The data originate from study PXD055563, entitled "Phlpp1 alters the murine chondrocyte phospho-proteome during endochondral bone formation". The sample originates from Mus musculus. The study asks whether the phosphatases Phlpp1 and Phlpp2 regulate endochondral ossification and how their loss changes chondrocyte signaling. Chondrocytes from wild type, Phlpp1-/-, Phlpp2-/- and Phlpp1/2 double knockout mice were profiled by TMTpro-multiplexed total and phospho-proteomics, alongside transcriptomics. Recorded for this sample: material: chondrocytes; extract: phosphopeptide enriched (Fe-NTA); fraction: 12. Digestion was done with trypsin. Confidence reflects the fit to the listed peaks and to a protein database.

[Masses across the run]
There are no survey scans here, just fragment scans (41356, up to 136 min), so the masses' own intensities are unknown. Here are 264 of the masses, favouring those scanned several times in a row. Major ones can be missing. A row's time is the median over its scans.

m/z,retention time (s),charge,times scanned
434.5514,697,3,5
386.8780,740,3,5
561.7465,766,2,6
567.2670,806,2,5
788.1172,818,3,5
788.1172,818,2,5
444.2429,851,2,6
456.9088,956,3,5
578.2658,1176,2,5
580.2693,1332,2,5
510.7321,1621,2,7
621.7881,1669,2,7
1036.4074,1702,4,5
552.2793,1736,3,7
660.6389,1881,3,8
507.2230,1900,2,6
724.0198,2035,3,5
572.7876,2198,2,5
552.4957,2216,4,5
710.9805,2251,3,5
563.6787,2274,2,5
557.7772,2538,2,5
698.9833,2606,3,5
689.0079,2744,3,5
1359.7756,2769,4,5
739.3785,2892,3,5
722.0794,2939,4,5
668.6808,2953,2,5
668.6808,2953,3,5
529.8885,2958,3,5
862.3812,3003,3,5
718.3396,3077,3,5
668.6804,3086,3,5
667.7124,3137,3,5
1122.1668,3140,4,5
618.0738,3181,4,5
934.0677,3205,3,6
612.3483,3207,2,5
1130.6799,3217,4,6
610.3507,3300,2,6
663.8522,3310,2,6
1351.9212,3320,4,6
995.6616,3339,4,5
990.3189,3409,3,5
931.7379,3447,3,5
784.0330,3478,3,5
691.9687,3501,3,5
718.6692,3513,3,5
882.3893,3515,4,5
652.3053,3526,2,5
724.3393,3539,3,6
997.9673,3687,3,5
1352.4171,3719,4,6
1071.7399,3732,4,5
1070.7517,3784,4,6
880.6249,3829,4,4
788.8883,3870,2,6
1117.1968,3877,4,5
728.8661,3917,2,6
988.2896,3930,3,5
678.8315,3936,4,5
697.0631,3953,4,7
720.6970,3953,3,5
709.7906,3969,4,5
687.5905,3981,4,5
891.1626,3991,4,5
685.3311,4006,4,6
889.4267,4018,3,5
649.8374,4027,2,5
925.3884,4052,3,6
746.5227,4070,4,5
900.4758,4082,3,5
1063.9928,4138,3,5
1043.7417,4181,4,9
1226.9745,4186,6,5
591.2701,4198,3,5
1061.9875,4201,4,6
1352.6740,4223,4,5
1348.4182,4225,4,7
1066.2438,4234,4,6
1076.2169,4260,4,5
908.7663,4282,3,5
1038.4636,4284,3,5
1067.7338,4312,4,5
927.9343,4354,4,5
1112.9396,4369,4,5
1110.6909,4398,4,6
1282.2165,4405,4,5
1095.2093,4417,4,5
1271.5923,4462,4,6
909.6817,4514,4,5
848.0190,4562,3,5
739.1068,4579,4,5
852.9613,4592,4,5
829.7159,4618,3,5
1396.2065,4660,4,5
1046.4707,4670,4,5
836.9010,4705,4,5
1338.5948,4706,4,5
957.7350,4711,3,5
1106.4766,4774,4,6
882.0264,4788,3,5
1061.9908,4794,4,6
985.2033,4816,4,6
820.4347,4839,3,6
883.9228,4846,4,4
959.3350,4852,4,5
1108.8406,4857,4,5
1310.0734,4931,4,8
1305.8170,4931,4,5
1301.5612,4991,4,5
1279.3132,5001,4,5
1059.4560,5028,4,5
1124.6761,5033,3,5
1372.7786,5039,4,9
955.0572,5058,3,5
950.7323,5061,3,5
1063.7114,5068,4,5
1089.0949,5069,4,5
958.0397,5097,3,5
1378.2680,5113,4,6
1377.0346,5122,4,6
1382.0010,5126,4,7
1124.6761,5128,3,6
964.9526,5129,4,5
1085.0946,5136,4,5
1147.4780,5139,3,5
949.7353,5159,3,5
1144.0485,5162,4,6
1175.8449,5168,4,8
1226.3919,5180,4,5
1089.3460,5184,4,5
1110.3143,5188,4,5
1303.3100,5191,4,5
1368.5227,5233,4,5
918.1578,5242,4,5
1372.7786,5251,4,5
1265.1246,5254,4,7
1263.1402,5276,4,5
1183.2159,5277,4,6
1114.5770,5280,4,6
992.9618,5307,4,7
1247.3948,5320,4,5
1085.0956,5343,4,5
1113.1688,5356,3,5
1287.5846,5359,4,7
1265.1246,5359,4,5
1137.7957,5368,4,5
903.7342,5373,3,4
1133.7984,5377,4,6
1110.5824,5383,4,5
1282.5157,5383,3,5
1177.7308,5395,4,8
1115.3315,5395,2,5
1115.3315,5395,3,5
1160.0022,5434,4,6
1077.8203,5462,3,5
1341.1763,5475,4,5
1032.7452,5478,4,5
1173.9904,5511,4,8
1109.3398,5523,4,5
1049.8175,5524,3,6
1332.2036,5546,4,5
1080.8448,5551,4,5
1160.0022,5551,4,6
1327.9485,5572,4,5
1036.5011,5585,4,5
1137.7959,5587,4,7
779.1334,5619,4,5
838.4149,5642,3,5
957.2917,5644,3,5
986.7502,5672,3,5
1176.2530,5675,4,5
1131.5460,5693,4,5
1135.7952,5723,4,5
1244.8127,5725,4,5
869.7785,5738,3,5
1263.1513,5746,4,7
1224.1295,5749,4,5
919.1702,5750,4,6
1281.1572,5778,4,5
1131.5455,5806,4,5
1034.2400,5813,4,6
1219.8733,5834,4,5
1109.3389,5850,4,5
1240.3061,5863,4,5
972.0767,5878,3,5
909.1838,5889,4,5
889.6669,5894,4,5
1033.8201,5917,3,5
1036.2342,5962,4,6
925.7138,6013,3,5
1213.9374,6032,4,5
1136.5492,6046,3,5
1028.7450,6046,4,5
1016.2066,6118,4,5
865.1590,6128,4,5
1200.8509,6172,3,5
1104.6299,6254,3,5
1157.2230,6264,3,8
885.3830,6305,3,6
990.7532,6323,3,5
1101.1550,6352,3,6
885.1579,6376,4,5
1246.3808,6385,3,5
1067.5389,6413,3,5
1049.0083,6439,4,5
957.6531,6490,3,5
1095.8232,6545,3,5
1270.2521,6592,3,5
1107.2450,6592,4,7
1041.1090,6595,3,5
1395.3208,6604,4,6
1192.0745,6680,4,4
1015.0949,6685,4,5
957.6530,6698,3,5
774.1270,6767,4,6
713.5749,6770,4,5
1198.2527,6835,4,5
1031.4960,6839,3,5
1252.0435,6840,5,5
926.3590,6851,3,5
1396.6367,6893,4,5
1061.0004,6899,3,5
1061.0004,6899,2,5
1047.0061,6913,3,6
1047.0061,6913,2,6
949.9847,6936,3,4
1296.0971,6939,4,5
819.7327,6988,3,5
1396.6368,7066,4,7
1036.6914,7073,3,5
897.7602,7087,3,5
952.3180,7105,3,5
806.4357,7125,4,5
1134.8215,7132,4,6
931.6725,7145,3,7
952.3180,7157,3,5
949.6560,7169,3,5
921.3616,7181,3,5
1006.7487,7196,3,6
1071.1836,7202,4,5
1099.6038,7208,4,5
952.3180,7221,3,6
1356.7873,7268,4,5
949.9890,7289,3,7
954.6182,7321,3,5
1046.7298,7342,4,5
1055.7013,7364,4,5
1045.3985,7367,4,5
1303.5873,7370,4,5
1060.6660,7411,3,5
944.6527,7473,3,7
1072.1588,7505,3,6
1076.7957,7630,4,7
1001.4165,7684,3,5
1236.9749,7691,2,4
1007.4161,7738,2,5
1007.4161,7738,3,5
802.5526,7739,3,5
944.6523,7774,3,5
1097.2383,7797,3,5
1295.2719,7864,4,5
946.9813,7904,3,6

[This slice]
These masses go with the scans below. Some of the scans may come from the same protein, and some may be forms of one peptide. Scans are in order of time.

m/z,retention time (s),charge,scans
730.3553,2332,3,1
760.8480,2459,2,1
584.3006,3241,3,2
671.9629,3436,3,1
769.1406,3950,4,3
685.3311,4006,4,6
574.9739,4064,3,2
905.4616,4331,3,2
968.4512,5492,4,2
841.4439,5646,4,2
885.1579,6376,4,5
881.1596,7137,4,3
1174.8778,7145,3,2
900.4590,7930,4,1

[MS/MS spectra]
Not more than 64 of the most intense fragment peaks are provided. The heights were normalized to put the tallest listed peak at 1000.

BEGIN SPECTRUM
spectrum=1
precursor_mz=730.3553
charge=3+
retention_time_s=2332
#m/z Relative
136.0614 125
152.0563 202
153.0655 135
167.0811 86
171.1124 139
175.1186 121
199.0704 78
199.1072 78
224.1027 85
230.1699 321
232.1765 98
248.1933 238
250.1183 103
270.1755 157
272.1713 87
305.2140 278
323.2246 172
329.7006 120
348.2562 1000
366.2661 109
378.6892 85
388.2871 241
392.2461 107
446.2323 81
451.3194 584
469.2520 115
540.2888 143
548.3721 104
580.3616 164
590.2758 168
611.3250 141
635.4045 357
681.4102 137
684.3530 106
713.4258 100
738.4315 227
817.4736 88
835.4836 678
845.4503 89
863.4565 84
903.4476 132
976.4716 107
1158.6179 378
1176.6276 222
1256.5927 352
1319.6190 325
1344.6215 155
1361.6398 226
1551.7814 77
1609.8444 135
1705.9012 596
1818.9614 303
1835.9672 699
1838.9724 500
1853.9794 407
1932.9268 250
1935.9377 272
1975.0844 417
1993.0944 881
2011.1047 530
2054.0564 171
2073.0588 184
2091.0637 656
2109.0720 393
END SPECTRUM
Fragment ions: 305.2140: cleaved tag | 329.7006: b3-H3PO4++ | 378.6892: b3++ | 451.3194: y1 | 580.3616: y2 | 681.4102: y3 | 738.4315: y4 | 817.4736: y5-H2O | 835.4836: y5 | 1256.5927: b9-H3PO4
Best match: (tmtpro)-QRS(ph)ATTTGS(ph)PGTEK(tmtpro)
Estimated probability: 0.50
Competing matches: (tmtpro)-QRS(ph)AT(ph)TTGSPGTEK(tmtpro) (0.15); (tmtpro)-QRS(ph)ATT(ph)TGSPGTEK(tmtpro) (0.10); (tmtpro)-QRS(ph)ATTT(ph)GSPGTEK(tmtpro) (0.05); something unlisted (0.20)
The peaks do not settle the modification site.

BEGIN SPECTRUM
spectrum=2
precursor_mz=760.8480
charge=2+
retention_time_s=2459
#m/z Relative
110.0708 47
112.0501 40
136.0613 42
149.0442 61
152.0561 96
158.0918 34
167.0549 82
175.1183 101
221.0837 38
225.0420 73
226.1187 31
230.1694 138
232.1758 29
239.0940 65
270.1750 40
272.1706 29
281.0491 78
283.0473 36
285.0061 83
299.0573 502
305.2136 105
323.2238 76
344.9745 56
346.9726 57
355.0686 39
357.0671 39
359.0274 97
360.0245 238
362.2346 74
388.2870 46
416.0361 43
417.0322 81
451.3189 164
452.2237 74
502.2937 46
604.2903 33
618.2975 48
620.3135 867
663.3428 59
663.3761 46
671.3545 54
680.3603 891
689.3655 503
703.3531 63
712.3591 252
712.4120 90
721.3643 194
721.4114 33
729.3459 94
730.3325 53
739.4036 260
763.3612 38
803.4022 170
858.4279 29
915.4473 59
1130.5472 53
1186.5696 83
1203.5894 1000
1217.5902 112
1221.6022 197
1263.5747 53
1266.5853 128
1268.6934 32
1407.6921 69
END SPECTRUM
Fragment ions: 158.0918: y1-NH3 | 175.1183: y1 | 305.2136: cleaved tag | 362.2346: b1 | 452.2237: y4 | 502.2937: b3-CH4SO | 620.3135: y6 | 663.3428: b4 | 703.3531: y7-H3PO4 | 803.4022: b6-H3PO4
Best match: (tmtpro)-GM(ox)GPGT(ph)PAGYGR
Estimated probability: 0.99

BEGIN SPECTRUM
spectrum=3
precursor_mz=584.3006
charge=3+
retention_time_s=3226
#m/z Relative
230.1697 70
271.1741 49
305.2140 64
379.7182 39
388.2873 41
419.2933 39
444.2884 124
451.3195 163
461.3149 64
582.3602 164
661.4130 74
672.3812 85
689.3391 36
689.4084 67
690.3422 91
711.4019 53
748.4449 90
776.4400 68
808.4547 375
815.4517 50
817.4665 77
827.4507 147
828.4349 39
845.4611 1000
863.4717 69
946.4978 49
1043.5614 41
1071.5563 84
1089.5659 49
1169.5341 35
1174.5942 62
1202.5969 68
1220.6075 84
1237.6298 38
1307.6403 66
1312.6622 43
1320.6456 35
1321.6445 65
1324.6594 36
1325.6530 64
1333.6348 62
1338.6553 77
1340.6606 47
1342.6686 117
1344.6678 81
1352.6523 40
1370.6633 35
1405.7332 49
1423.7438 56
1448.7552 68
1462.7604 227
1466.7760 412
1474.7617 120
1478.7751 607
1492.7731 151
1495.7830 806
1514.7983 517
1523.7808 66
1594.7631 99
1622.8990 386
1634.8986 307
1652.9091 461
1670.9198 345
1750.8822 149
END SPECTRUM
Fragment ions: 271.1741: b2-NH3++ | 305.2140: cleaved tag | 379.7182: b4-H2O++ | 451.3195: y1 | 461.3149: b1 | 582.3602: y2 | 661.4130: a3 | 672.3812: b3-NH3 | 689.4084: b3 | 711.4019: y3 | 748.4449: a4 | 776.4400: b4 | 808.4547: y4 | 845.4611: b5-H3PO4 | 1071.5563: b7-H3PO4 | 1169.5341: b7 | 1202.5969: b8-H3PO4 | 1750.8822: parent
Best match: (tmtpro)-RPMSS(ph)PEMK(tmtpro)
Estimated probability: 0.85
Competing matches: (tmtpro)-RPMS(ph)SPEMK(tmtpro) (0.15)
The peaks do not settle the modification site.

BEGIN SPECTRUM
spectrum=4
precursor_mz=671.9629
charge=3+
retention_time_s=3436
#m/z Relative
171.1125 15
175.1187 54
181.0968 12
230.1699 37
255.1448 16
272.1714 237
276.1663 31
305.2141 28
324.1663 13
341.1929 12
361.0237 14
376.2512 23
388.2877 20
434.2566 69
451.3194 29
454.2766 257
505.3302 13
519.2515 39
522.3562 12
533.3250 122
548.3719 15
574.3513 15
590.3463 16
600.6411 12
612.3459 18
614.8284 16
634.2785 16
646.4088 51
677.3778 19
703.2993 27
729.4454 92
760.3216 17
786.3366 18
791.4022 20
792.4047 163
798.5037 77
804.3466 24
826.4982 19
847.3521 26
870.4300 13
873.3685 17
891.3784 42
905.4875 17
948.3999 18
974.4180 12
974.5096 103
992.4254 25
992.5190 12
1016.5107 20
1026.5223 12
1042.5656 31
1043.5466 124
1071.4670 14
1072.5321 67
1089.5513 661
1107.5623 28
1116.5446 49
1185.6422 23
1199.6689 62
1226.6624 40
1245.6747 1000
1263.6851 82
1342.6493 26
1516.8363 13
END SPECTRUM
Fragment ions: 175.1187: y1 | 276.1663: y2 | 305.2141: cleaved tag | 434.2566: b1 | 505.3302: a2 | 519.2515: y4 | 533.3250: b2 | 634.2785: y5 | 646.4088: b3 | 703.2993: y6-H3PO4 | 729.4454: b4-H3PO4 | 804.3466: y7-H3PO4 | 826.4982: b5-H3PO4 | 891.3784: y8-H3PO4 | 992.4254: y9-H3PO4
Best match: (tmtpro)-EVLT(ph)PTSTS(ph)DNETR
Estimated probability: 0.65
Competing matches: (tmtpro)-EVLT(ph)PTST(ph)SDNETR (0.15); (tmtpro)-EVLT(ph)PTS(ph)TSDNETR (0.10)
The peaks do not settle the modification site.

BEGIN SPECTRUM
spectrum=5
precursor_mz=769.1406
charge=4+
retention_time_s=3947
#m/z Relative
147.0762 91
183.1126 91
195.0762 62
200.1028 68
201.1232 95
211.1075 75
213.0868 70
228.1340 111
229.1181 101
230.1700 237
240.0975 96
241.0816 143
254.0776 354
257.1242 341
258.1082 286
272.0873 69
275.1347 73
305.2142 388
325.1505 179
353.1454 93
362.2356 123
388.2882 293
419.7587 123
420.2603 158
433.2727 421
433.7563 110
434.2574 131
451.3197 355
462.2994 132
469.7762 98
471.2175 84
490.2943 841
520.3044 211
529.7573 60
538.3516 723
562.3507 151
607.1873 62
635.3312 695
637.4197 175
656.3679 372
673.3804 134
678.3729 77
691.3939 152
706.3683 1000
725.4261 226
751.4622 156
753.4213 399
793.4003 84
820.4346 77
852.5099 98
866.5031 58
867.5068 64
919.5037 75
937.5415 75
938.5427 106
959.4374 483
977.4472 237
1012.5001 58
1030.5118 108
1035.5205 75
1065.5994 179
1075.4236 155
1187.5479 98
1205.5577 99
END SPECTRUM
Fragment ions: 305.2142: cleaved tag | 433.2727: b1 | 451.3197: y1 | 520.3044: b2 | 538.3516: y2 | 635.3312: b3 | 637.4197: y3 | 673.3804: internal EEK(tmtpro)-H2O | 678.3729: a4 | 691.3939: internal EEK(tmtpro) | 706.3683: b4 | 751.4622: y4 | 820.4346: internal EEK(tmtpro)E | 852.5099: y5 | 977.4472: b7-H3PO4 | 1075.4236: b7 | 1205.5577: b9-H3PO4
Best match: (tmtpro)-QSN(deam)AS(ph)SDVEVEEK(tmtpro)ETNVSK(tmtpro)
Estimated probability: 0.75
Competing matches: something unlisted (0.25)

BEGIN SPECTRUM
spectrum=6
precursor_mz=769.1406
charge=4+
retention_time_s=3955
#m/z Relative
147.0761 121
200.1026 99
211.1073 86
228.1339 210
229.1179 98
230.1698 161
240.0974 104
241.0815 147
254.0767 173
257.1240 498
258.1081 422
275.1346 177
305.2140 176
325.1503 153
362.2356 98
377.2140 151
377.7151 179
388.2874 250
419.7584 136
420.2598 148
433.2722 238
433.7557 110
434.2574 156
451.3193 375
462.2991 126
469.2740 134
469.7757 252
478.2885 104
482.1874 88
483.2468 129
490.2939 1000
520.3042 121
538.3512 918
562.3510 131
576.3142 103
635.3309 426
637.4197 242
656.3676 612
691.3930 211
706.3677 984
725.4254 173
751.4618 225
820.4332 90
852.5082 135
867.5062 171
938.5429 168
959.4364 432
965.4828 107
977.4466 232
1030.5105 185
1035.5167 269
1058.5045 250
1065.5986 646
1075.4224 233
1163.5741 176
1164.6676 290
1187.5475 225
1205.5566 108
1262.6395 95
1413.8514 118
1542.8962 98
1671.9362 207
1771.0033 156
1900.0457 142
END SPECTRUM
Fragment ions: 305.2140: cleaved tag | 433.2722: b1 | 451.3193: y1 | 520.3042: b2 | 538.3512: y2 | 635.3309: b3 | 637.4197: y3 | 691.3930: internal EEK(tmtpro) | 706.3677: b4 | 751.4618: y4 | 820.4332: internal EEK(tmtpro)E | 852.5082: y5 | 977.4466: b7-H3PO4 | 1075.4224: b7 | 1205.5566: b9-H3PO4 | 1413.8514: y7 | 1542.8962: y8 | 1671.9362: y9 | 1771.0033: y10 | 1900.0457: y11
Best match: (tmtpro)-QSN(deam)AS(ph)SDVEVEEK(tmtpro)ETNVSK(tmtpro)
Estimated probability: 0.90

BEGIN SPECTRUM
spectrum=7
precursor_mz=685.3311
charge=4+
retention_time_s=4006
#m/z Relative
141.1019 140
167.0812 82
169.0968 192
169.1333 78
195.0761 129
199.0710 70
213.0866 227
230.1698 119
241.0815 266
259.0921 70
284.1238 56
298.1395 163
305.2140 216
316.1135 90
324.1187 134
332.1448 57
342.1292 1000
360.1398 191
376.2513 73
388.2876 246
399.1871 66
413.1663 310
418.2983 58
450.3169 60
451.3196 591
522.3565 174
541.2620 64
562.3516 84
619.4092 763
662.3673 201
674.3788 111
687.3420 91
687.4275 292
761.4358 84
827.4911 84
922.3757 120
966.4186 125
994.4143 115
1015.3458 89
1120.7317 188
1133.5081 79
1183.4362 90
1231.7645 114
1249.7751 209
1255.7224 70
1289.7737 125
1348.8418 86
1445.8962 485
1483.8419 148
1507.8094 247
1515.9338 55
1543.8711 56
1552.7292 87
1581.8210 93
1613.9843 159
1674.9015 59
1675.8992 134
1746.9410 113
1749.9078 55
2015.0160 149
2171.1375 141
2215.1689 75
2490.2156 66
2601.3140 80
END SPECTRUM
Fragment ions: no ion series assigned
Best match: not identified

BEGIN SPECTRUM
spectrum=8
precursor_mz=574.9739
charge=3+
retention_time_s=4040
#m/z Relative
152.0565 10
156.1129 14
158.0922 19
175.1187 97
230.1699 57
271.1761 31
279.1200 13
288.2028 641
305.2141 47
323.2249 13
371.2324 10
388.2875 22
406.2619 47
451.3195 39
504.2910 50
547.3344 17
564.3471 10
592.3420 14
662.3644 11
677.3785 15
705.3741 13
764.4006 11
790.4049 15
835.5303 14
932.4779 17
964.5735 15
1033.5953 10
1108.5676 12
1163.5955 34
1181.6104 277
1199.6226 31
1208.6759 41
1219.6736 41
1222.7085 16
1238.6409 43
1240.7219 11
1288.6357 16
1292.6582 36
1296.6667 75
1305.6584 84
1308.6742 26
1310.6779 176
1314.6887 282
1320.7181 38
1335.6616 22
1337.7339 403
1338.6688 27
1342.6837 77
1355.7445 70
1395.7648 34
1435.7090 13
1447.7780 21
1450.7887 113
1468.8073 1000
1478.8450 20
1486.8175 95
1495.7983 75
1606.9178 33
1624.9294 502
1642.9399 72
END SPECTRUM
Fragment ions: 158.0922: y1-NH3 | 175.1187: y1 | 271.1761: y2-NH3 | 288.2028: y2 | 305.2141: cleaved tag | 406.2619: b1 | 564.3471: a2 | 592.3420: b2 | 677.3785: internal EK(tmtpro)D | 790.4049: b4-H3PO4 | 835.5303: y4 | 964.5735: y5 | 1033.5953: y6-H3PO4 | 1219.6736: y7-H3PO4 | 1222.7085: b5-H3PO4 | 1337.7339: b6-H3PO4 | 1435.7090: b6
Best match: (tmtpro)-TWS(ph)EK(tmtpro)DLR
Estimated probability: 0.99

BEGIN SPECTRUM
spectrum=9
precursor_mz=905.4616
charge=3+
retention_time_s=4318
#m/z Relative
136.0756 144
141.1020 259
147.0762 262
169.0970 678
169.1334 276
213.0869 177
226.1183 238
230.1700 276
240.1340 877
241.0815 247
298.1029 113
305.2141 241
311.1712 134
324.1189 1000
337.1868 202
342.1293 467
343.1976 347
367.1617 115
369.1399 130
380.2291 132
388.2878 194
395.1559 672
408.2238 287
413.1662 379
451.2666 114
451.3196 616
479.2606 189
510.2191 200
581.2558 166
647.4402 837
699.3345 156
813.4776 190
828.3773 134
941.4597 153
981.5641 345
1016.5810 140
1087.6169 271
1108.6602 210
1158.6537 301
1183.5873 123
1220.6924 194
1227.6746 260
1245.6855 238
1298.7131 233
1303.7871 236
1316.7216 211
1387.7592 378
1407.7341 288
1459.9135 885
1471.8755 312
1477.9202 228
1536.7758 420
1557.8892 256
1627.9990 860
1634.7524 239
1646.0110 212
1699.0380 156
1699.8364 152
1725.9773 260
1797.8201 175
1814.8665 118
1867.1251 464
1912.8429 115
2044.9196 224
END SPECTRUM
Fragment ions: 240.1340: internal APA | 241.0815: b2-H3PO4 | 305.2141: cleaved tag | 311.1712: internal APAA | 337.1868: internal PAAP | 342.1293: b3-H3PO4 | 408.2238: internal PAAPA | 413.1662: b4-H3PO4 | 451.3196: y1 | 479.2606: internal PAAPAA | 510.2191: b5-H3PO4 | 581.2558: b6-H3PO4 | 647.4402: y3 | 1459.9135: y8-H3PO4 | 1557.8892: y8 | 1627.9990: y10-H3PO4 | 1699.0380: y11-H3PO4 | 1725.9773: y10 | 1867.1251: y13-H3PO4
Best match: (ac)-S(ph)ETAPAAPAAPAPAEK(tmtpro)T(ph)PVK(tmtpro)
Estimated probability: 0.60
Competing matches: (ac)-SET(ph)APAAPAAPAPAEK(tmtpro)T(ph)PVK(tmtpro) (0.40)
The peaks do not settle the modification site.

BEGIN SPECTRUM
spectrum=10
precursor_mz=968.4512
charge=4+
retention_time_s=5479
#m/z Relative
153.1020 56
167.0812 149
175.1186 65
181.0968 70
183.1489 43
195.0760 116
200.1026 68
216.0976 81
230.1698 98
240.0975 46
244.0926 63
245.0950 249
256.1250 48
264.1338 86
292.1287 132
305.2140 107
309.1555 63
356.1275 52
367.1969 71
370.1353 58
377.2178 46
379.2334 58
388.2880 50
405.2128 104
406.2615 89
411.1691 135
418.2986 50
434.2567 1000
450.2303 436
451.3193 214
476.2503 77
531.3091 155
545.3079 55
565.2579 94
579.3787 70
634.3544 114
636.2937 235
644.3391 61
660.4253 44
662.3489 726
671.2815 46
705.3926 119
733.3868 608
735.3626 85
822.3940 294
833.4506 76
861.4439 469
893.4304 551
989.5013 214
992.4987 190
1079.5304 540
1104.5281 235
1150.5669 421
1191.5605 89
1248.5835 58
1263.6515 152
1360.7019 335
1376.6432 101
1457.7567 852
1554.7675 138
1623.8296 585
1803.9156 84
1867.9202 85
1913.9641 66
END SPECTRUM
Fragment ions: 175.1186: y1 | 200.1026: internal AQ | 216.0976: internal NT | 244.0926: internal QD | 245.0950: internal PM(ox) | 305.2140: cleaved tag | 379.2334: internal PPLA | 406.2615: a1 | 434.2567: b1 | 450.2303: y4 | 531.3091: b2 | 565.2579: y5 | 634.3544: a3 | 636.2937: y6 | 644.3391: b3-H2O | 662.3489: b3 | 671.2815: internal PMAQQD | 705.3926: a4 | 733.3868: b4 | 735.3626: y7 | 822.3940: y8 | 833.4506: a5 | 861.4439: b5 | 893.4304: y9 | 989.5013: b6 | 992.4987: y10 | 1079.5304: y11 | 1104.5281: b7 | 1150.5669: y12 | 1191.5605: b8 | 1248.5835: b9 | 1263.6515: y13 | 1360.7019: y14 | 1376.6432: b10 | 1457.7567: y15 | 1623.8296: y17-H3PO4 | 1867.9202: y19-H3PO4
Best match: (tmtpro)-EPMAQQDSGQNTSVQPM(ox)PS(ph)PPLASVASVADSSTR
Estimated probability: 0.98

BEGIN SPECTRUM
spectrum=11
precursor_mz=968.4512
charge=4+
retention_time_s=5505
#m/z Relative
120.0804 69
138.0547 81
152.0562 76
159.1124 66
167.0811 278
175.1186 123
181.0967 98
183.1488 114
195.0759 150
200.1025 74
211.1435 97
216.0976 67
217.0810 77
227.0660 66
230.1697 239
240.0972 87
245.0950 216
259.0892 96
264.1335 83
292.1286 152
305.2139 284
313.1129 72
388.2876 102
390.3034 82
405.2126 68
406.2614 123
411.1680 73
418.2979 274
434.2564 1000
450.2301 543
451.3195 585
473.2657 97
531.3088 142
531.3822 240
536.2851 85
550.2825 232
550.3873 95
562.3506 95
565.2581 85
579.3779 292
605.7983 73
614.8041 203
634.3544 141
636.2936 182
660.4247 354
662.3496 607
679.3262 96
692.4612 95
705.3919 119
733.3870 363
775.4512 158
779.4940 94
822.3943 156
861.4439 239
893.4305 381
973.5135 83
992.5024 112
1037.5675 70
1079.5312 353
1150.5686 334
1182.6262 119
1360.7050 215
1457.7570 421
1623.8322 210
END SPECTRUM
The same precursor as scan 10 and at about the same time. Recurring here: that scan's y6, y8, y9, y10, y11, y12, y14 and y15.
Fragment ions: 175.1186: y1 | 183.1488: internal PL-CO | 200.1025: internal AQ | 211.1435: internal PL | 216.0976: internal NT | 245.0950: internal PM(ox) | 305.2139: cleaved tag | 406.2614: a1 | 434.2564: b1 | 450.2301: y4 | 531.3088: b2 | 565.2581: y5 | 634.3544: a3 | 636.2936: y6 | 662.3496: b3 | 705.3919: a4 | 733.3870: b4 | 822.3943: y8 | 861.4439: b5 | 893.4305: y9 | 992.5024: y10 | 1079.5312: y11 | 1150.5686: y12 | 1360.7050: y14 | 1457.7570: y15 | 1623.8322: y17-H3PO4
Best match: (tmtpro)-EPMAQQDSGQNTSVQPM(ox)PS(ph)PPLASVASVADSSTR
Estimated probability: 0.75
Competing matches: (tmtpro)-EPMAQQDS(ph)GQNTSVQPM(ox)PSPPLASVASVADSSTR (0.15); (tmtpro)-EPMAQQDSGQNTS(ph)VQPM(ox)PSPPLASVASVADSSTR (0.05)
The peaks do not settle the modification site.

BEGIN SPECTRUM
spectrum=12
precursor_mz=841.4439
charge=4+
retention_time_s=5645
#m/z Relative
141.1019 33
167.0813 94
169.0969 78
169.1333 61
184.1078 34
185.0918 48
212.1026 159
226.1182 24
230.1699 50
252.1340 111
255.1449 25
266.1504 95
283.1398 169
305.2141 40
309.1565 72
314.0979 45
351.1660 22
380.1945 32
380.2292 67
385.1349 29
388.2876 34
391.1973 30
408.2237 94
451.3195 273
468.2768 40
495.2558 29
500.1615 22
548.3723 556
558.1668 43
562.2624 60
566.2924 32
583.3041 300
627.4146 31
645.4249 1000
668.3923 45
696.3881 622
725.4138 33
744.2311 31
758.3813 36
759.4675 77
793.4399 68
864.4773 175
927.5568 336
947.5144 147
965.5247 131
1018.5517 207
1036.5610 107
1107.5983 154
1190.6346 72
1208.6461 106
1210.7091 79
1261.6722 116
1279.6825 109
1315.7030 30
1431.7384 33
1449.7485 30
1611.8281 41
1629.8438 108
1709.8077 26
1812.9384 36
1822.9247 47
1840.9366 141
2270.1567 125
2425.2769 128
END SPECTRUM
Fragment ions: 141.1019: internal PA-CO | 167.0813: internal PS-H2O | 169.0969: internal PA | 184.1078: internal PN-CO | 185.0918: internal PS | 212.1026: internal PN | 283.1398: internal PAN | 305.2141: cleaved tag | 309.1565: internal PNP | 380.1945: internal PANP | 408.2237: internal PNPV | 451.3195: y1 | 468.2768: b1 | 548.3723: y2 | 566.2924: internal PSVPAN | 583.3041: b2 | 627.4146: y3-H2O | 645.4249: y3 | 668.3923: a3 | 696.3881: b3 | 759.4675: y4 | 793.4399: b4 | 864.4773: b5 | 927.5568: y6 | 947.5144: b6-H2O | 965.5247: b6 | 1018.5517: b7-H2O | 1036.5610: b7 | 1107.5983: b8 | 1190.6346: b9-H2O | 1208.6461: b9 | 1210.7091: y9 | 1261.6722: b10-H2O | 1279.6825: b10 | 1449.7485: b12-H3PO4
Best match: (tmtpro)-YDIPATAATATS(ph)PTPNPVPSVPANPPK(tmtpro)
Estimated probability: 0.65
Competing matches: (tmtpro)-YDIPATAATATSPT(ph)PNPVPSVPANPPK(tmtpro) (0.30); (tmtpro)-YDIPATAATAT(ph)SPTPNPVPSVPANPPK(tmtpro) (0.05)
The peaks do not settle the modification site.

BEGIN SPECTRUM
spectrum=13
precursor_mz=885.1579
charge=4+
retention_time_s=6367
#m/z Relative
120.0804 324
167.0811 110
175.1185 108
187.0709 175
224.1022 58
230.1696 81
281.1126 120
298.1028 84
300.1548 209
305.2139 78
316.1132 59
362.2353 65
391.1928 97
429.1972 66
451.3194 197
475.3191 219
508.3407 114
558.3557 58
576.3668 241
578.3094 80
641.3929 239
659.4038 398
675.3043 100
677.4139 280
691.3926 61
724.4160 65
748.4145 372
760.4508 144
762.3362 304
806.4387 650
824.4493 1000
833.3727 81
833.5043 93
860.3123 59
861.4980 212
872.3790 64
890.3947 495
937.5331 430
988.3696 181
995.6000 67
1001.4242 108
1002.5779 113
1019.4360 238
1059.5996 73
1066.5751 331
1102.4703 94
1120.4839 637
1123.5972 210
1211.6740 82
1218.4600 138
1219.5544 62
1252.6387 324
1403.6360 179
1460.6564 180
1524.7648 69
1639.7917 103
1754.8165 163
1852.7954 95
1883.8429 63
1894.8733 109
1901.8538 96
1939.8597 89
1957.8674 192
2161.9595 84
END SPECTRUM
Fragment ions: 175.1185: y1 | 187.0709: internal EG | 298.1028: internal EGE-H2O | 300.1548: internal IEG | 305.2139: cleaved tag | 316.1132: internal EGE | 362.2353: b1 | 391.1928: y3 | 429.1972: internal IEGE | 475.3191: b2 | 558.3557: b3-H2O | 576.3668: b3 | 659.4038: b4-H2O | 675.3043: y6-H3PO4 | 677.4139: b4 | 760.4508: b5-CH4SO | 762.3362: y7-H3PO4 | 806.4387: b5-H2O | 824.4493: b5 | 833.3727: y8-H3PO4 | 860.3123: y7 | 890.3947: y9-H3PO4 | 937.5331: b6 | 988.3696: y9 | 1002.5779: b7-CH4SO | 1019.4360: y10-H3PO4 | 1059.5996: b8-CH4SO | 1066.5751: b7 | 1120.4839: y11-H3PO4 | 1123.5972: b8 | 1218.4600: y11 | 1219.5544: y12-H3PO4 | 1252.6387: b9 | 1403.6360: y14-H3PO4 | 1460.6564: y15-H3PO4
Best match: (tmtpro)-GITTM(ox)IEGELGEVEAEGPSVTEGASSQS(ph)SER
Estimated probability: 0.65
Competing matches: (tmtpro)-GITTM(ox)IEGELGEVEAEGPSVTEGASS(ph)QSSER (0.25)
The peaks do not settle the modification site.

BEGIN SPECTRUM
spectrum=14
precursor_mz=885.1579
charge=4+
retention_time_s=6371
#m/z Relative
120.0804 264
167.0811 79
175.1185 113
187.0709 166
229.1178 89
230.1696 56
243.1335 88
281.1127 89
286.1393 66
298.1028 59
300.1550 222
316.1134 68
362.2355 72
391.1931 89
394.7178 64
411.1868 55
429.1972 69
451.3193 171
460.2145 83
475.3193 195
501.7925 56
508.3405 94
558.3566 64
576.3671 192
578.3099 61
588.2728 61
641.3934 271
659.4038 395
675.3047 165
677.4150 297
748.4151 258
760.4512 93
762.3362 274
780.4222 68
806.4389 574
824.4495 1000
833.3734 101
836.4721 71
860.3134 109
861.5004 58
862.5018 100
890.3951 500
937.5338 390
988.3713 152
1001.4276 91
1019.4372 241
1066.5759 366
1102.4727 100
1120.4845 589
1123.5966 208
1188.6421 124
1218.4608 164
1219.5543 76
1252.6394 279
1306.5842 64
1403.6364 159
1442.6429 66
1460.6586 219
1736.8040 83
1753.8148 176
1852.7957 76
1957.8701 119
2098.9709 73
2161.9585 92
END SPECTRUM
Fragment ions: 175.1185: y1 | 187.0709: internal EG | 229.1178: internal EV | 243.1335: internal IE | 286.1393: internal GEV | 298.1028: internal EGE-H2O | 300.1550: internal IEG | 316.1134: internal EGE | 362.2355: b1 | 391.1931: y3 | 429.1972: internal IEGE | 460.2145: y4-H3PO4 | 475.3193: b2 | 558.3566: b3-H2O | 576.3671: b3 | 588.2728: y5-H3PO4 | 659.4038: b4-H2O | 675.3047: y6-H3PO4 | 677.4150: b4 | 760.4512: b5-CH4SO | 762.3362: y7-H3PO4 | 806.4389: b5-H2O | 824.4495: b5 | 833.3734: y8-H3PO4 | 860.3134: y7 | 890.3951: y9-H3PO4 | 937.5338: b6 | 988.3713: y9 | 1019.4372: y10-H3PO4 | 1066.5759: b7 | 1120.4845: y11-H3PO4 | 1123.5966: b8 | 1188.6421: b9-CH4SO | 1218.4608: y11 | 1219.5543: y12-H3PO4 | 1252.6394: b9 | 1306.5842: y13-H3PO4 | 1403.6364: y14-H3PO4 | 1460.6586: y15-H3PO4
Best match: (tmtpro)-GITTM(ox)IEGELGEVEAEGPSVTEGASSQS(ph)SER
Estimated probability: 0.95

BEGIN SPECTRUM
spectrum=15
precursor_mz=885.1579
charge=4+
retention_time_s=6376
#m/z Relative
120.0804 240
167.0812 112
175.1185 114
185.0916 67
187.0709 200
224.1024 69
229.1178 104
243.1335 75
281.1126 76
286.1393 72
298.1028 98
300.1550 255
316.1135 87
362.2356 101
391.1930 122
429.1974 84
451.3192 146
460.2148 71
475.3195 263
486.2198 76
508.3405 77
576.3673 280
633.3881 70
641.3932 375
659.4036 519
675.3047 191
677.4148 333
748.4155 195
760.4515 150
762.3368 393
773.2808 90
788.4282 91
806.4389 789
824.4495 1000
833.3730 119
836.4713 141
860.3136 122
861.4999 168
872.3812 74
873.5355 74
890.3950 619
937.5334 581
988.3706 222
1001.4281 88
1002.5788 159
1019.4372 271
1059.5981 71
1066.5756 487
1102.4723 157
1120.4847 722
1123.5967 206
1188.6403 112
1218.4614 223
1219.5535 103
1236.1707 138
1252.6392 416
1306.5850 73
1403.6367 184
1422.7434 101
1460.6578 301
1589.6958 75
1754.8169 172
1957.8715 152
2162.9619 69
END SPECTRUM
Same precursor as scan 14 and at about the same time. Shared peaks include that scan's b7, b8, b9, y1, y3, y7, y9 and y11.
Fragment ions: 167.0812: internal PS-H2O | 175.1185: y1 | 185.0916: internal PS | 187.0709: internal EG | 229.1178: internal EV | 243.1335: internal IE | 286.1393: internal GEV | 298.1028: internal EGE-H2O | 300.1550: internal IEG | 316.1135: internal EGE | 362.2356: b1 | 391.1930: y3 | 429.1974: internal IEGE | 460.2148: y4-H3PO4 | 475.3195: b2 | 576.3673: b3 | 659.4036: b4-H2O | 675.3047: y6-H3PO4 | 677.4148: b4 | 760.4515: b5-CH4SO | 762.3368: y7-H3PO4 | 773.2808: y6 | 806.4389: b5-H2O | 824.4495: b5 | 833.3730: y8-H3PO4 | 860.3136: y7 | 873.5355: b6-CH4SO | 890.3950: y9-H3PO4 | 937.5334: b6 | 988.3706: y9 | 1002.5788: b7-CH4SO | 1019.4372: y10-H3PO4 | 1059.5981: b8-CH4SO | 1066.5756: b7 | 1120.4847: y11-H3PO4 | 1123.5967: b8 | 1188.6403: b9-CH4SO | 1218.4614: y11 | 1219.5535: y12-H3PO4 | 1252.6392: b9 | 1306.5850: y13-H3PO4 | 1403.6367: y14-H3PO4 | 1422.7434: b11 | 1460.6578: y15-H3PO4 | 1589.6958: y16-H3PO4
Best match: (tmtpro)-GITTM(ox)IEGELGEVEAEGPSVTEGASSQS(ph)SER
Estimated probability: 0.95

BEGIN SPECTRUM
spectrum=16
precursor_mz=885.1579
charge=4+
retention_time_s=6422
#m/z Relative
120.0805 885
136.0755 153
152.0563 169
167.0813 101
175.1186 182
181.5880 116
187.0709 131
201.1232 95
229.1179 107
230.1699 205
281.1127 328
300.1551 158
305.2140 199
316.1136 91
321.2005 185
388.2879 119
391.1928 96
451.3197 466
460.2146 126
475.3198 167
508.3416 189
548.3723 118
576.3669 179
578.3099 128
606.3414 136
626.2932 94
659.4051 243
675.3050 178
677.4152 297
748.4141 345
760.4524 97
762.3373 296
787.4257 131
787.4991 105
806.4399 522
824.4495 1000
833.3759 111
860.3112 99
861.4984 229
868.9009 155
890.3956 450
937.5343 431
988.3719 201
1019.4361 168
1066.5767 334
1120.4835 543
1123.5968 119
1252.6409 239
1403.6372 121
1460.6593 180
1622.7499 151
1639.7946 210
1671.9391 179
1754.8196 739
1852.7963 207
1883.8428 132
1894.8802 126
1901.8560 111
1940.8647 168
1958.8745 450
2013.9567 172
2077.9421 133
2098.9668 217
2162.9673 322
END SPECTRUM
The same precursor as scan 14. Shared peaks include that scan's b6, b7, b8, b9, y1, y3, y7 and y9.
Fragment ions: 175.1186: y1 | 187.0709: internal EG | 201.1232: internal VT | 229.1179: internal EV | 300.1551: internal IEG | 305.2140: cleaved tag | 316.1136: internal EGE | 391.1928: y3 | 460.2146: y4-H3PO4 | 475.3198: b2 | 548.3723: a3 | 576.3669: b3 | 659.4051: b4-H2O | 675.3050: y6-H3PO4 | 677.4152: b4 | 760.4524: b5-CH4SO | 762.3373: y7-H3PO4 | 806.4399: b5-H2O | 824.4495: b5 | 833.3759: y8-H3PO4 | 860.3112: y7 | 890.3956: y9-H3PO4 | 937.5343: b6 | 988.3719: y9 | 1019.4361: y10-H3PO4 | 1066.5767: b7 | 1120.4835: y11-H3PO4 | 1123.5968: b8 | 1252.6409: b9 | 1403.6372: y14-H3PO4 | 1460.6593: y15-H3PO4
Best match: (tmtpro)-GITTM(ox)IEGELGEVEAEGPSVTEGASSQS(ph)SER
Estimated probability: 0.95

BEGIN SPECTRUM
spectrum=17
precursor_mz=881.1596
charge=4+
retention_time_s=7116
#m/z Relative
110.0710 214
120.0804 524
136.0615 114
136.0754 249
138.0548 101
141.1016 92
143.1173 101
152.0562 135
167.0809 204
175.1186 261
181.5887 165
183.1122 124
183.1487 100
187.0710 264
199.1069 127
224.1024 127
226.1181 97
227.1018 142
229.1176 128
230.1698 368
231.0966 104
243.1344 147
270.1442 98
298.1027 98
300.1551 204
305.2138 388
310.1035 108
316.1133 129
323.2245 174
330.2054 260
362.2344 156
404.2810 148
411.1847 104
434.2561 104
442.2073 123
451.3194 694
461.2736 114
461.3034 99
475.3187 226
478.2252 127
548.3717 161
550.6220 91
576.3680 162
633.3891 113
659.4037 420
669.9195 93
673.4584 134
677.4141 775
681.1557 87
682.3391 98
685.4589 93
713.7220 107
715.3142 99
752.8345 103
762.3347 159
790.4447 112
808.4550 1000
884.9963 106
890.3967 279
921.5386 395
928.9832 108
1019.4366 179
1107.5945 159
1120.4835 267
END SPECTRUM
Fragment ions: 175.1186: y1 | 298.1027: internal EGE-H2O | 300.1551: internal IEG | 305.2138: cleaved tag | 316.1133: internal EGE | 362.2344: b1 | 475.3187: b2 | 478.2252: y4 | 548.3717: a3 | 576.3680: b3 | 659.4037: b4-H2O | 677.4141: b4 | 762.3347: y7-H3PO4 | 790.4447: b5-H2O | 808.4550: b5 | 890.3967: y9-H3PO4 | 921.5386: b6 | 1019.4366: y10-H3PO4 | 1107.5945: b8 | 1120.4835: y11-H3PO4
Best match: (tmtpro)-GITTMIEGELGEVEAEGPSVTEGASS(ph)QSSER
Estimated probability: 0.45
Competing matches: (tmtpro)-GITTMIEGELGEVEAEGPSVTEGAS(ph)SQSSER (0.45); something unlisted (0.10)
The peaks do not settle the modification site.

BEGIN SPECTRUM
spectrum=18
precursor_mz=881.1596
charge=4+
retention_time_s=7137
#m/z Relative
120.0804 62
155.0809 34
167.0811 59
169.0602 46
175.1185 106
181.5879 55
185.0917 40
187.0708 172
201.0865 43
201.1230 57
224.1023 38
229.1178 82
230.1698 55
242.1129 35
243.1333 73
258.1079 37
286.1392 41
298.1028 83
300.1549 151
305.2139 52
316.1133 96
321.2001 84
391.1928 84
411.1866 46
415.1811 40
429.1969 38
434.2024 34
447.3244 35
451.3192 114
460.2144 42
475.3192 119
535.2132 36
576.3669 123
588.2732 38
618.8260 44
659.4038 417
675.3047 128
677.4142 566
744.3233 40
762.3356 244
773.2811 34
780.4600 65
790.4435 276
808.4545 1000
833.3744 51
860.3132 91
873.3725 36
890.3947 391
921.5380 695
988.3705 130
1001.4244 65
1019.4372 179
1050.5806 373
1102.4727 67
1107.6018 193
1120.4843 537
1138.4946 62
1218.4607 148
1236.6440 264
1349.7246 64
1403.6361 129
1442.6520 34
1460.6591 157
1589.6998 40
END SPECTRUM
Relative to scan 14, the neutral mass is about 15.99 Da lighter. Shared peaks include that scan's b2, b3, b4, y1, y3, y7, y9 and y11. Moved by the same mass: that scan's b5 to 808.4545, b6 to 921.5380, b7 to 1050.5806, b8 to 1107.6018, b9 to 1236.6440.
Fragment ions: 155.0809: internal GP | 167.0811: internal PS-H2O | 169.0602: internal EG-H2O | 175.1185: y1 | 185.0917: internal PS | 187.0708: internal EG | 201.0865: internal EA | 201.1230: internal VT | 224.1023: internal GPS-H2O | 229.1178: internal EV | 242.1129: internal GPS | 243.1333: internal IE | 258.1079: internal AEG | 286.1392: internal GEV | 298.1028: internal EGE-H2O | 300.1549: internal IEG | 305.2139: cleaved tag | 316.1133: internal EGE | 391.1928: y3 | 415.1811: internal GEVE | 429.1969: internal IEGE | 447.3244: a2 | 460.2144: y4-H3PO4 | 475.3192: b2 | 576.3669: b3 | 588.2732: y5-H3PO4 | 659.4038: b4-H2O | 675.3047: y6-H3PO4 | 677.4142: b4 | 762.3356: y7-H3PO4 | 773.2811: y6 | 780.4600: a5 | 790.4435: b5-H2O | 808.4545: b5 | 833.3744: y8-H3PO4 | 860.3132: y7 | 890.3947: y9-H3PO4 | 921.5380: b6 | 988.3705: y9 | 1019.4372: y10-H3PO4 | 1050.5806: b7 | 1107.6018: b8 | 1120.4843: y11-H3PO4 | 1218.4607: y11 | 1236.6440: b9 | 1349.7246: b10 | 1403.6361: y14-H3PO4 | 1460.6591: y15-H3PO4 | 1589.6998: y16-H3PO4
Best match: (tmtpro)-GITTMIEGELGEVEAEGPSVTEGASSQS(ph)SER
Estimated probability: 0.90

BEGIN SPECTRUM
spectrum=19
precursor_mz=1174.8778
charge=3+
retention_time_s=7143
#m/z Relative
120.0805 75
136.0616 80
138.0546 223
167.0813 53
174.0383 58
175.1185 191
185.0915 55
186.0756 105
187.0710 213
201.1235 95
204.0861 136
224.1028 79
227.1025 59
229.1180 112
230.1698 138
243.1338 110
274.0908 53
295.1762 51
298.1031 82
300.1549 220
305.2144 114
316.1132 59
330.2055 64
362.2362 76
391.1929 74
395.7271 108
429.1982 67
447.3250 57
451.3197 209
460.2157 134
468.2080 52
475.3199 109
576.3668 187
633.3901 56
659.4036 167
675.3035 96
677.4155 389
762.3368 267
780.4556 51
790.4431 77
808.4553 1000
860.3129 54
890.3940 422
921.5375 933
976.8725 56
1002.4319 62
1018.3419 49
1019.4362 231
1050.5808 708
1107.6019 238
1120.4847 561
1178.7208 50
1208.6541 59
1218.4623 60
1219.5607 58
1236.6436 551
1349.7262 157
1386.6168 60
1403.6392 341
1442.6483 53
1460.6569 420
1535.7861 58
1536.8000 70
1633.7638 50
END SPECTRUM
Fragment ions: 167.0813: internal PS-H2O | 175.1185: y1 | 185.0915: internal PS | 187.0710: internal EG | 201.1235: internal VT | 229.1180: internal EV | 243.1338: internal IE | 298.1031: internal EGE-H2O | 300.1549: internal IEG | 305.2144: cleaved tag | 316.1132: internal EGE | 362.2362: b1 | 391.1929: y3 | 429.1982: internal IEGE | 447.3250: a2 | 460.2157: y4-H3PO4 | 475.3199: b2 | 576.3668: b3 | 659.4036: b4-H2O | 675.3035: y6-H3PO4 | 677.4155: b4 | 762.3368: y7-H3PO4 | 780.4556: a5 | 790.4431: b5-H2O | 808.4553: b5 | 860.3129: y7 | 890.3940: y9-H3PO4 | 921.5375: b6 | 1019.4362: y10-H3PO4 | 1050.5808: b7 | 1107.6019: b8 | 1120.4847: y11-H3PO4 | 1208.6541: a9 | 1218.4623: y11 | 1219.5607: y12-H3PO4 | 1236.6436: b9 | 1349.7262: b10 | 1403.6392: y14-H3PO4 | 1460.6569: y15-H3PO4 | 1535.7861: b12 | 1536.8000: b12 M+1
Best match: (tmtpro)-GITTMIEGELGEVEAEGPSVTEGASSQS(ph)SER via the M+1 peak
Estimated probability: 0.90
Competing matches: (tmtpro)-GITTMIEGELGEVEAEGPSVTEGASSQSS(ph)ER via the M+1 peak (0.05)
The peaks do not settle the modification site.

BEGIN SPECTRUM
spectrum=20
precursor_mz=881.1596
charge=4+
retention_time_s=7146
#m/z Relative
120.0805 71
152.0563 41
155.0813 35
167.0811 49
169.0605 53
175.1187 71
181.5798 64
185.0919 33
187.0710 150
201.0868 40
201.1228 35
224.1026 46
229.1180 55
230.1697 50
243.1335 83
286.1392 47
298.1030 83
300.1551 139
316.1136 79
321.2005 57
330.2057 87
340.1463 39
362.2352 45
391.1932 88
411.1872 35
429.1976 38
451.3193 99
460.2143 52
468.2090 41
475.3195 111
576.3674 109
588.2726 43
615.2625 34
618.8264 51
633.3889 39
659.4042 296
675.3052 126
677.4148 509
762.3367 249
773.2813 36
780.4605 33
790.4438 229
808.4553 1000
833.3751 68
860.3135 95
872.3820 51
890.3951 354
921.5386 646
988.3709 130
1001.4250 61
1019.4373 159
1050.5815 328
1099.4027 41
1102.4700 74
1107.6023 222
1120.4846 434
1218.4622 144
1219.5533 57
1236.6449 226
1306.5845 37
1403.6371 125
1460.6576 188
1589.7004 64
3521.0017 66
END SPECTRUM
Same precursor as scan 18 and at about the same time. The peaks in common include that scan's b8, b9, y1, y3, y6, y7, y9 and y11.
Fragment ions: 155.0813: internal GP | 167.0811: internal PS-H2O | 169.0605: internal EG-H2O | 175.1187: y1 | 185.0919: internal PS | 187.0710: internal EG | 201.0868: internal EA | 201.1228: internal VT | 229.1180: internal EV | 243.1335: internal IE | 286.1392: internal GEV | 298.1030: internal EGE-H2O | 300.1551: internal IEG | 316.1136: internal EGE | 362.2352: b1 | 391.1932: y3 | 429.1976: internal IEGE | 460.2143: y4-H3PO4 | 475.3195: b2 | 576.3674: b3 | 588.2726: y5-H3PO4 | 659.4042: b4-H2O | 675.3052: y6-H3PO4 | 677.4148: b4 | 762.3367: y7-H3PO4 | 773.2813: y6 | 780.4605: a5 | 790.4438: b5-H2O | 808.4553: b5 | 833.3751: y8-H3PO4 | 860.3135: y7 | 890.3951: y9-H3PO4 | 921.5386: b6 | 988.3709: y9 | 1019.4373: y10-H3PO4 | 1050.5815: b7 | 1099.4027: y10-H2O | 1107.6023: b8 | 1120.4846: y11-H3PO4 | 1218.4622: y11 | 1219.5533: y12-H3PO4 | 1236.6449: b9 | 1306.5845: y13-H3PO4 | 1403.6371: y14-H3PO4 | 1460.6576: y15-H3PO4 | 1589.7004: y16-H3PO4
Best match: (tmtpro)-GITTMIEGELGEVEAEGPSVTEGASSQS(ph)SER
Estimated probability: 0.95

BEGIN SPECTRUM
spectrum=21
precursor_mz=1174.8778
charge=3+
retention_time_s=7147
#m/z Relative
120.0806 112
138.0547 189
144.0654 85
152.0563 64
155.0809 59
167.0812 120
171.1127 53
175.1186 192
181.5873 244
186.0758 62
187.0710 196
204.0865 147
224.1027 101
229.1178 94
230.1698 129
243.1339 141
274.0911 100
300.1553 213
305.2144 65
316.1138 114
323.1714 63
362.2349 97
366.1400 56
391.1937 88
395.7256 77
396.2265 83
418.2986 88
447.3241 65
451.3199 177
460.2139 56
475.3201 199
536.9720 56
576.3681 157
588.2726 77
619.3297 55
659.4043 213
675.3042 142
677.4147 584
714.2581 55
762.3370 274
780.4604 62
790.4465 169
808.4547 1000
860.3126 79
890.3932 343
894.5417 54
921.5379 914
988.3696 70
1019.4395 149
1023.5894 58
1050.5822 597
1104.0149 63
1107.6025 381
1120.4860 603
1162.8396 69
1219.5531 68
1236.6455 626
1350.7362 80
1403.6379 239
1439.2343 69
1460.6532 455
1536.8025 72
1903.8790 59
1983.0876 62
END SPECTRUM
Fragment ions: 155.0809: internal GP | 171.1127: internal LG | 175.1186: y1 | 187.0710: internal EG | 229.1178: internal EV | 243.1339: internal IE | 300.1553: internal IEG | 305.2144: cleaved tag | 316.1138: internal EGE | 362.2349: b1 | 391.1937: y3 | 447.3241: a2 | 460.2139: y4-H3PO4 | 475.3201: b2 | 576.3681: b3 | 588.2726: y5-H3PO4 | 659.4043: b4-H2O | 675.3042: y6-H3PO4 | 677.4147: b4 | 762.3370: y7-H3PO4 | 780.4604: a5 | 790.4465: b5-H2O | 808.4547: b5 | 860.3126: y7 | 890.3932: y9-H3PO4 | 921.5379: b6 | 988.3696: y9 | 1019.4395: y10-H3PO4 | 1050.5822: b7 | 1107.6025: b8 | 1120.4860: y11-H3PO4 | 1219.5531: y12-H3PO4 | 1236.6455: b9 | 1403.6379: y14-H3PO4 | 1460.6532: y15-H3PO4
Best match: (tmtpro)-GITTMIEGELGEVEAEGPSVTEGASSQS(ph)SER via the M+1 peak
Estimated probability: 0.95

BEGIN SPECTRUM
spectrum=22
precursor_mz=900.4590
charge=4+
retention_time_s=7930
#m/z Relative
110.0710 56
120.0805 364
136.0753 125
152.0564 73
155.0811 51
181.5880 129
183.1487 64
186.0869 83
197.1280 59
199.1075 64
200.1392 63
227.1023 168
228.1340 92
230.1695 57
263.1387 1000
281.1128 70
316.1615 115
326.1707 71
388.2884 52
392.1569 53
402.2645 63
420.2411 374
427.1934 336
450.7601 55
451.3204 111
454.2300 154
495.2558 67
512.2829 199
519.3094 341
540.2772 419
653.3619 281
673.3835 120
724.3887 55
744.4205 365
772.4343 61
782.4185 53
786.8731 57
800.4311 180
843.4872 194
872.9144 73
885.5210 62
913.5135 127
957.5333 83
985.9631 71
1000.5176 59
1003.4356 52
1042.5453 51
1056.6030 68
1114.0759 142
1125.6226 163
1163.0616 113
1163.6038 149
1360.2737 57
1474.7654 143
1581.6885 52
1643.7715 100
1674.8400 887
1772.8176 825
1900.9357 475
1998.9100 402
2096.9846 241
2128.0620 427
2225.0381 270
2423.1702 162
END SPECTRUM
Fragment ions: no ion series assigned
Best match: no peptide assigned

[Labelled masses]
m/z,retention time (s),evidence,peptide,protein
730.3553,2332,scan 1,(tmtpro)-QRS(ph)ATTTGS(ph)PGTEK(tmtpro) (site uncertain),Ralgapa1
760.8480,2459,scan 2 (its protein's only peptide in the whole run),(tmtpro)-GM(ox)GPGT(ph)PAGYGR,Sfpq (rests on one peptide)
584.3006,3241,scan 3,(tmtpro)-RPMSS(ph)PEMK(tmtpro) (site uncertain),Hcfc1
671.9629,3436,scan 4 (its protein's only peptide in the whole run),(tmtpro)-EVLT(ph)PTSTS(ph)DNETR (site uncertain),Usp34 (rests on one peptide)
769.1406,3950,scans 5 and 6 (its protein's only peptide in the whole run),(tmtpro)-QSN(deam)AS(ph)SDVEVEEK(tmtpro)ETNVSK(tmtpro),Psip1 (rests on one peptide)
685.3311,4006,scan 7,no label,-
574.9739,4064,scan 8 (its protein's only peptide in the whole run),(tmtpro)-TWS(ph)EK(tmtpro)DLR,Celf1 (rests on one peptide)
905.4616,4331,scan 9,(ac)-S(ph)ETAPAAPAAPAPAEK(tmtpro)T(ph)PVK(tmtpro) (site uncertain),H1-4
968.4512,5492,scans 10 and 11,(tmtpro)-EPMAQQDSGQNTSVQPM(ox)PS(ph)PPLASVASVADSSTR,Daxx
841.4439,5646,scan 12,(tmtpro)-YDIPATAATATS(ph)PTPNPVPSVPANPPK(tmtpro) (site uncertain),Hcfc1
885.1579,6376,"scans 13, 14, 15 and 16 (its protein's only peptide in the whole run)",(tmtpro)-GITTM(ox)IEGELGEVEAEGPSVTEGASSQS(ph)SER,Mon2 (rests on one peptide)
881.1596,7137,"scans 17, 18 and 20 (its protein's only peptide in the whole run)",(tmtpro)-GITTMIEGELGEVEAEGPSVTEGASSQS(ph)SER,Mon2 (rests on one peptide)
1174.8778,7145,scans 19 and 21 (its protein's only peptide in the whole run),(tmtpro)-GITTMIEGELGEVEAEGPSVTEGASSQS(ph)SER via the M+1 peak,Mon2 (rests on one peptide)
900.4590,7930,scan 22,no label,-

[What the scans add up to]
- Scans 3 and 12: 2 peptides of Host cell factor 1 (Hcfc1, Q61191). These scans cover residues 400-426 and 2026-2034 of its 2045 residues.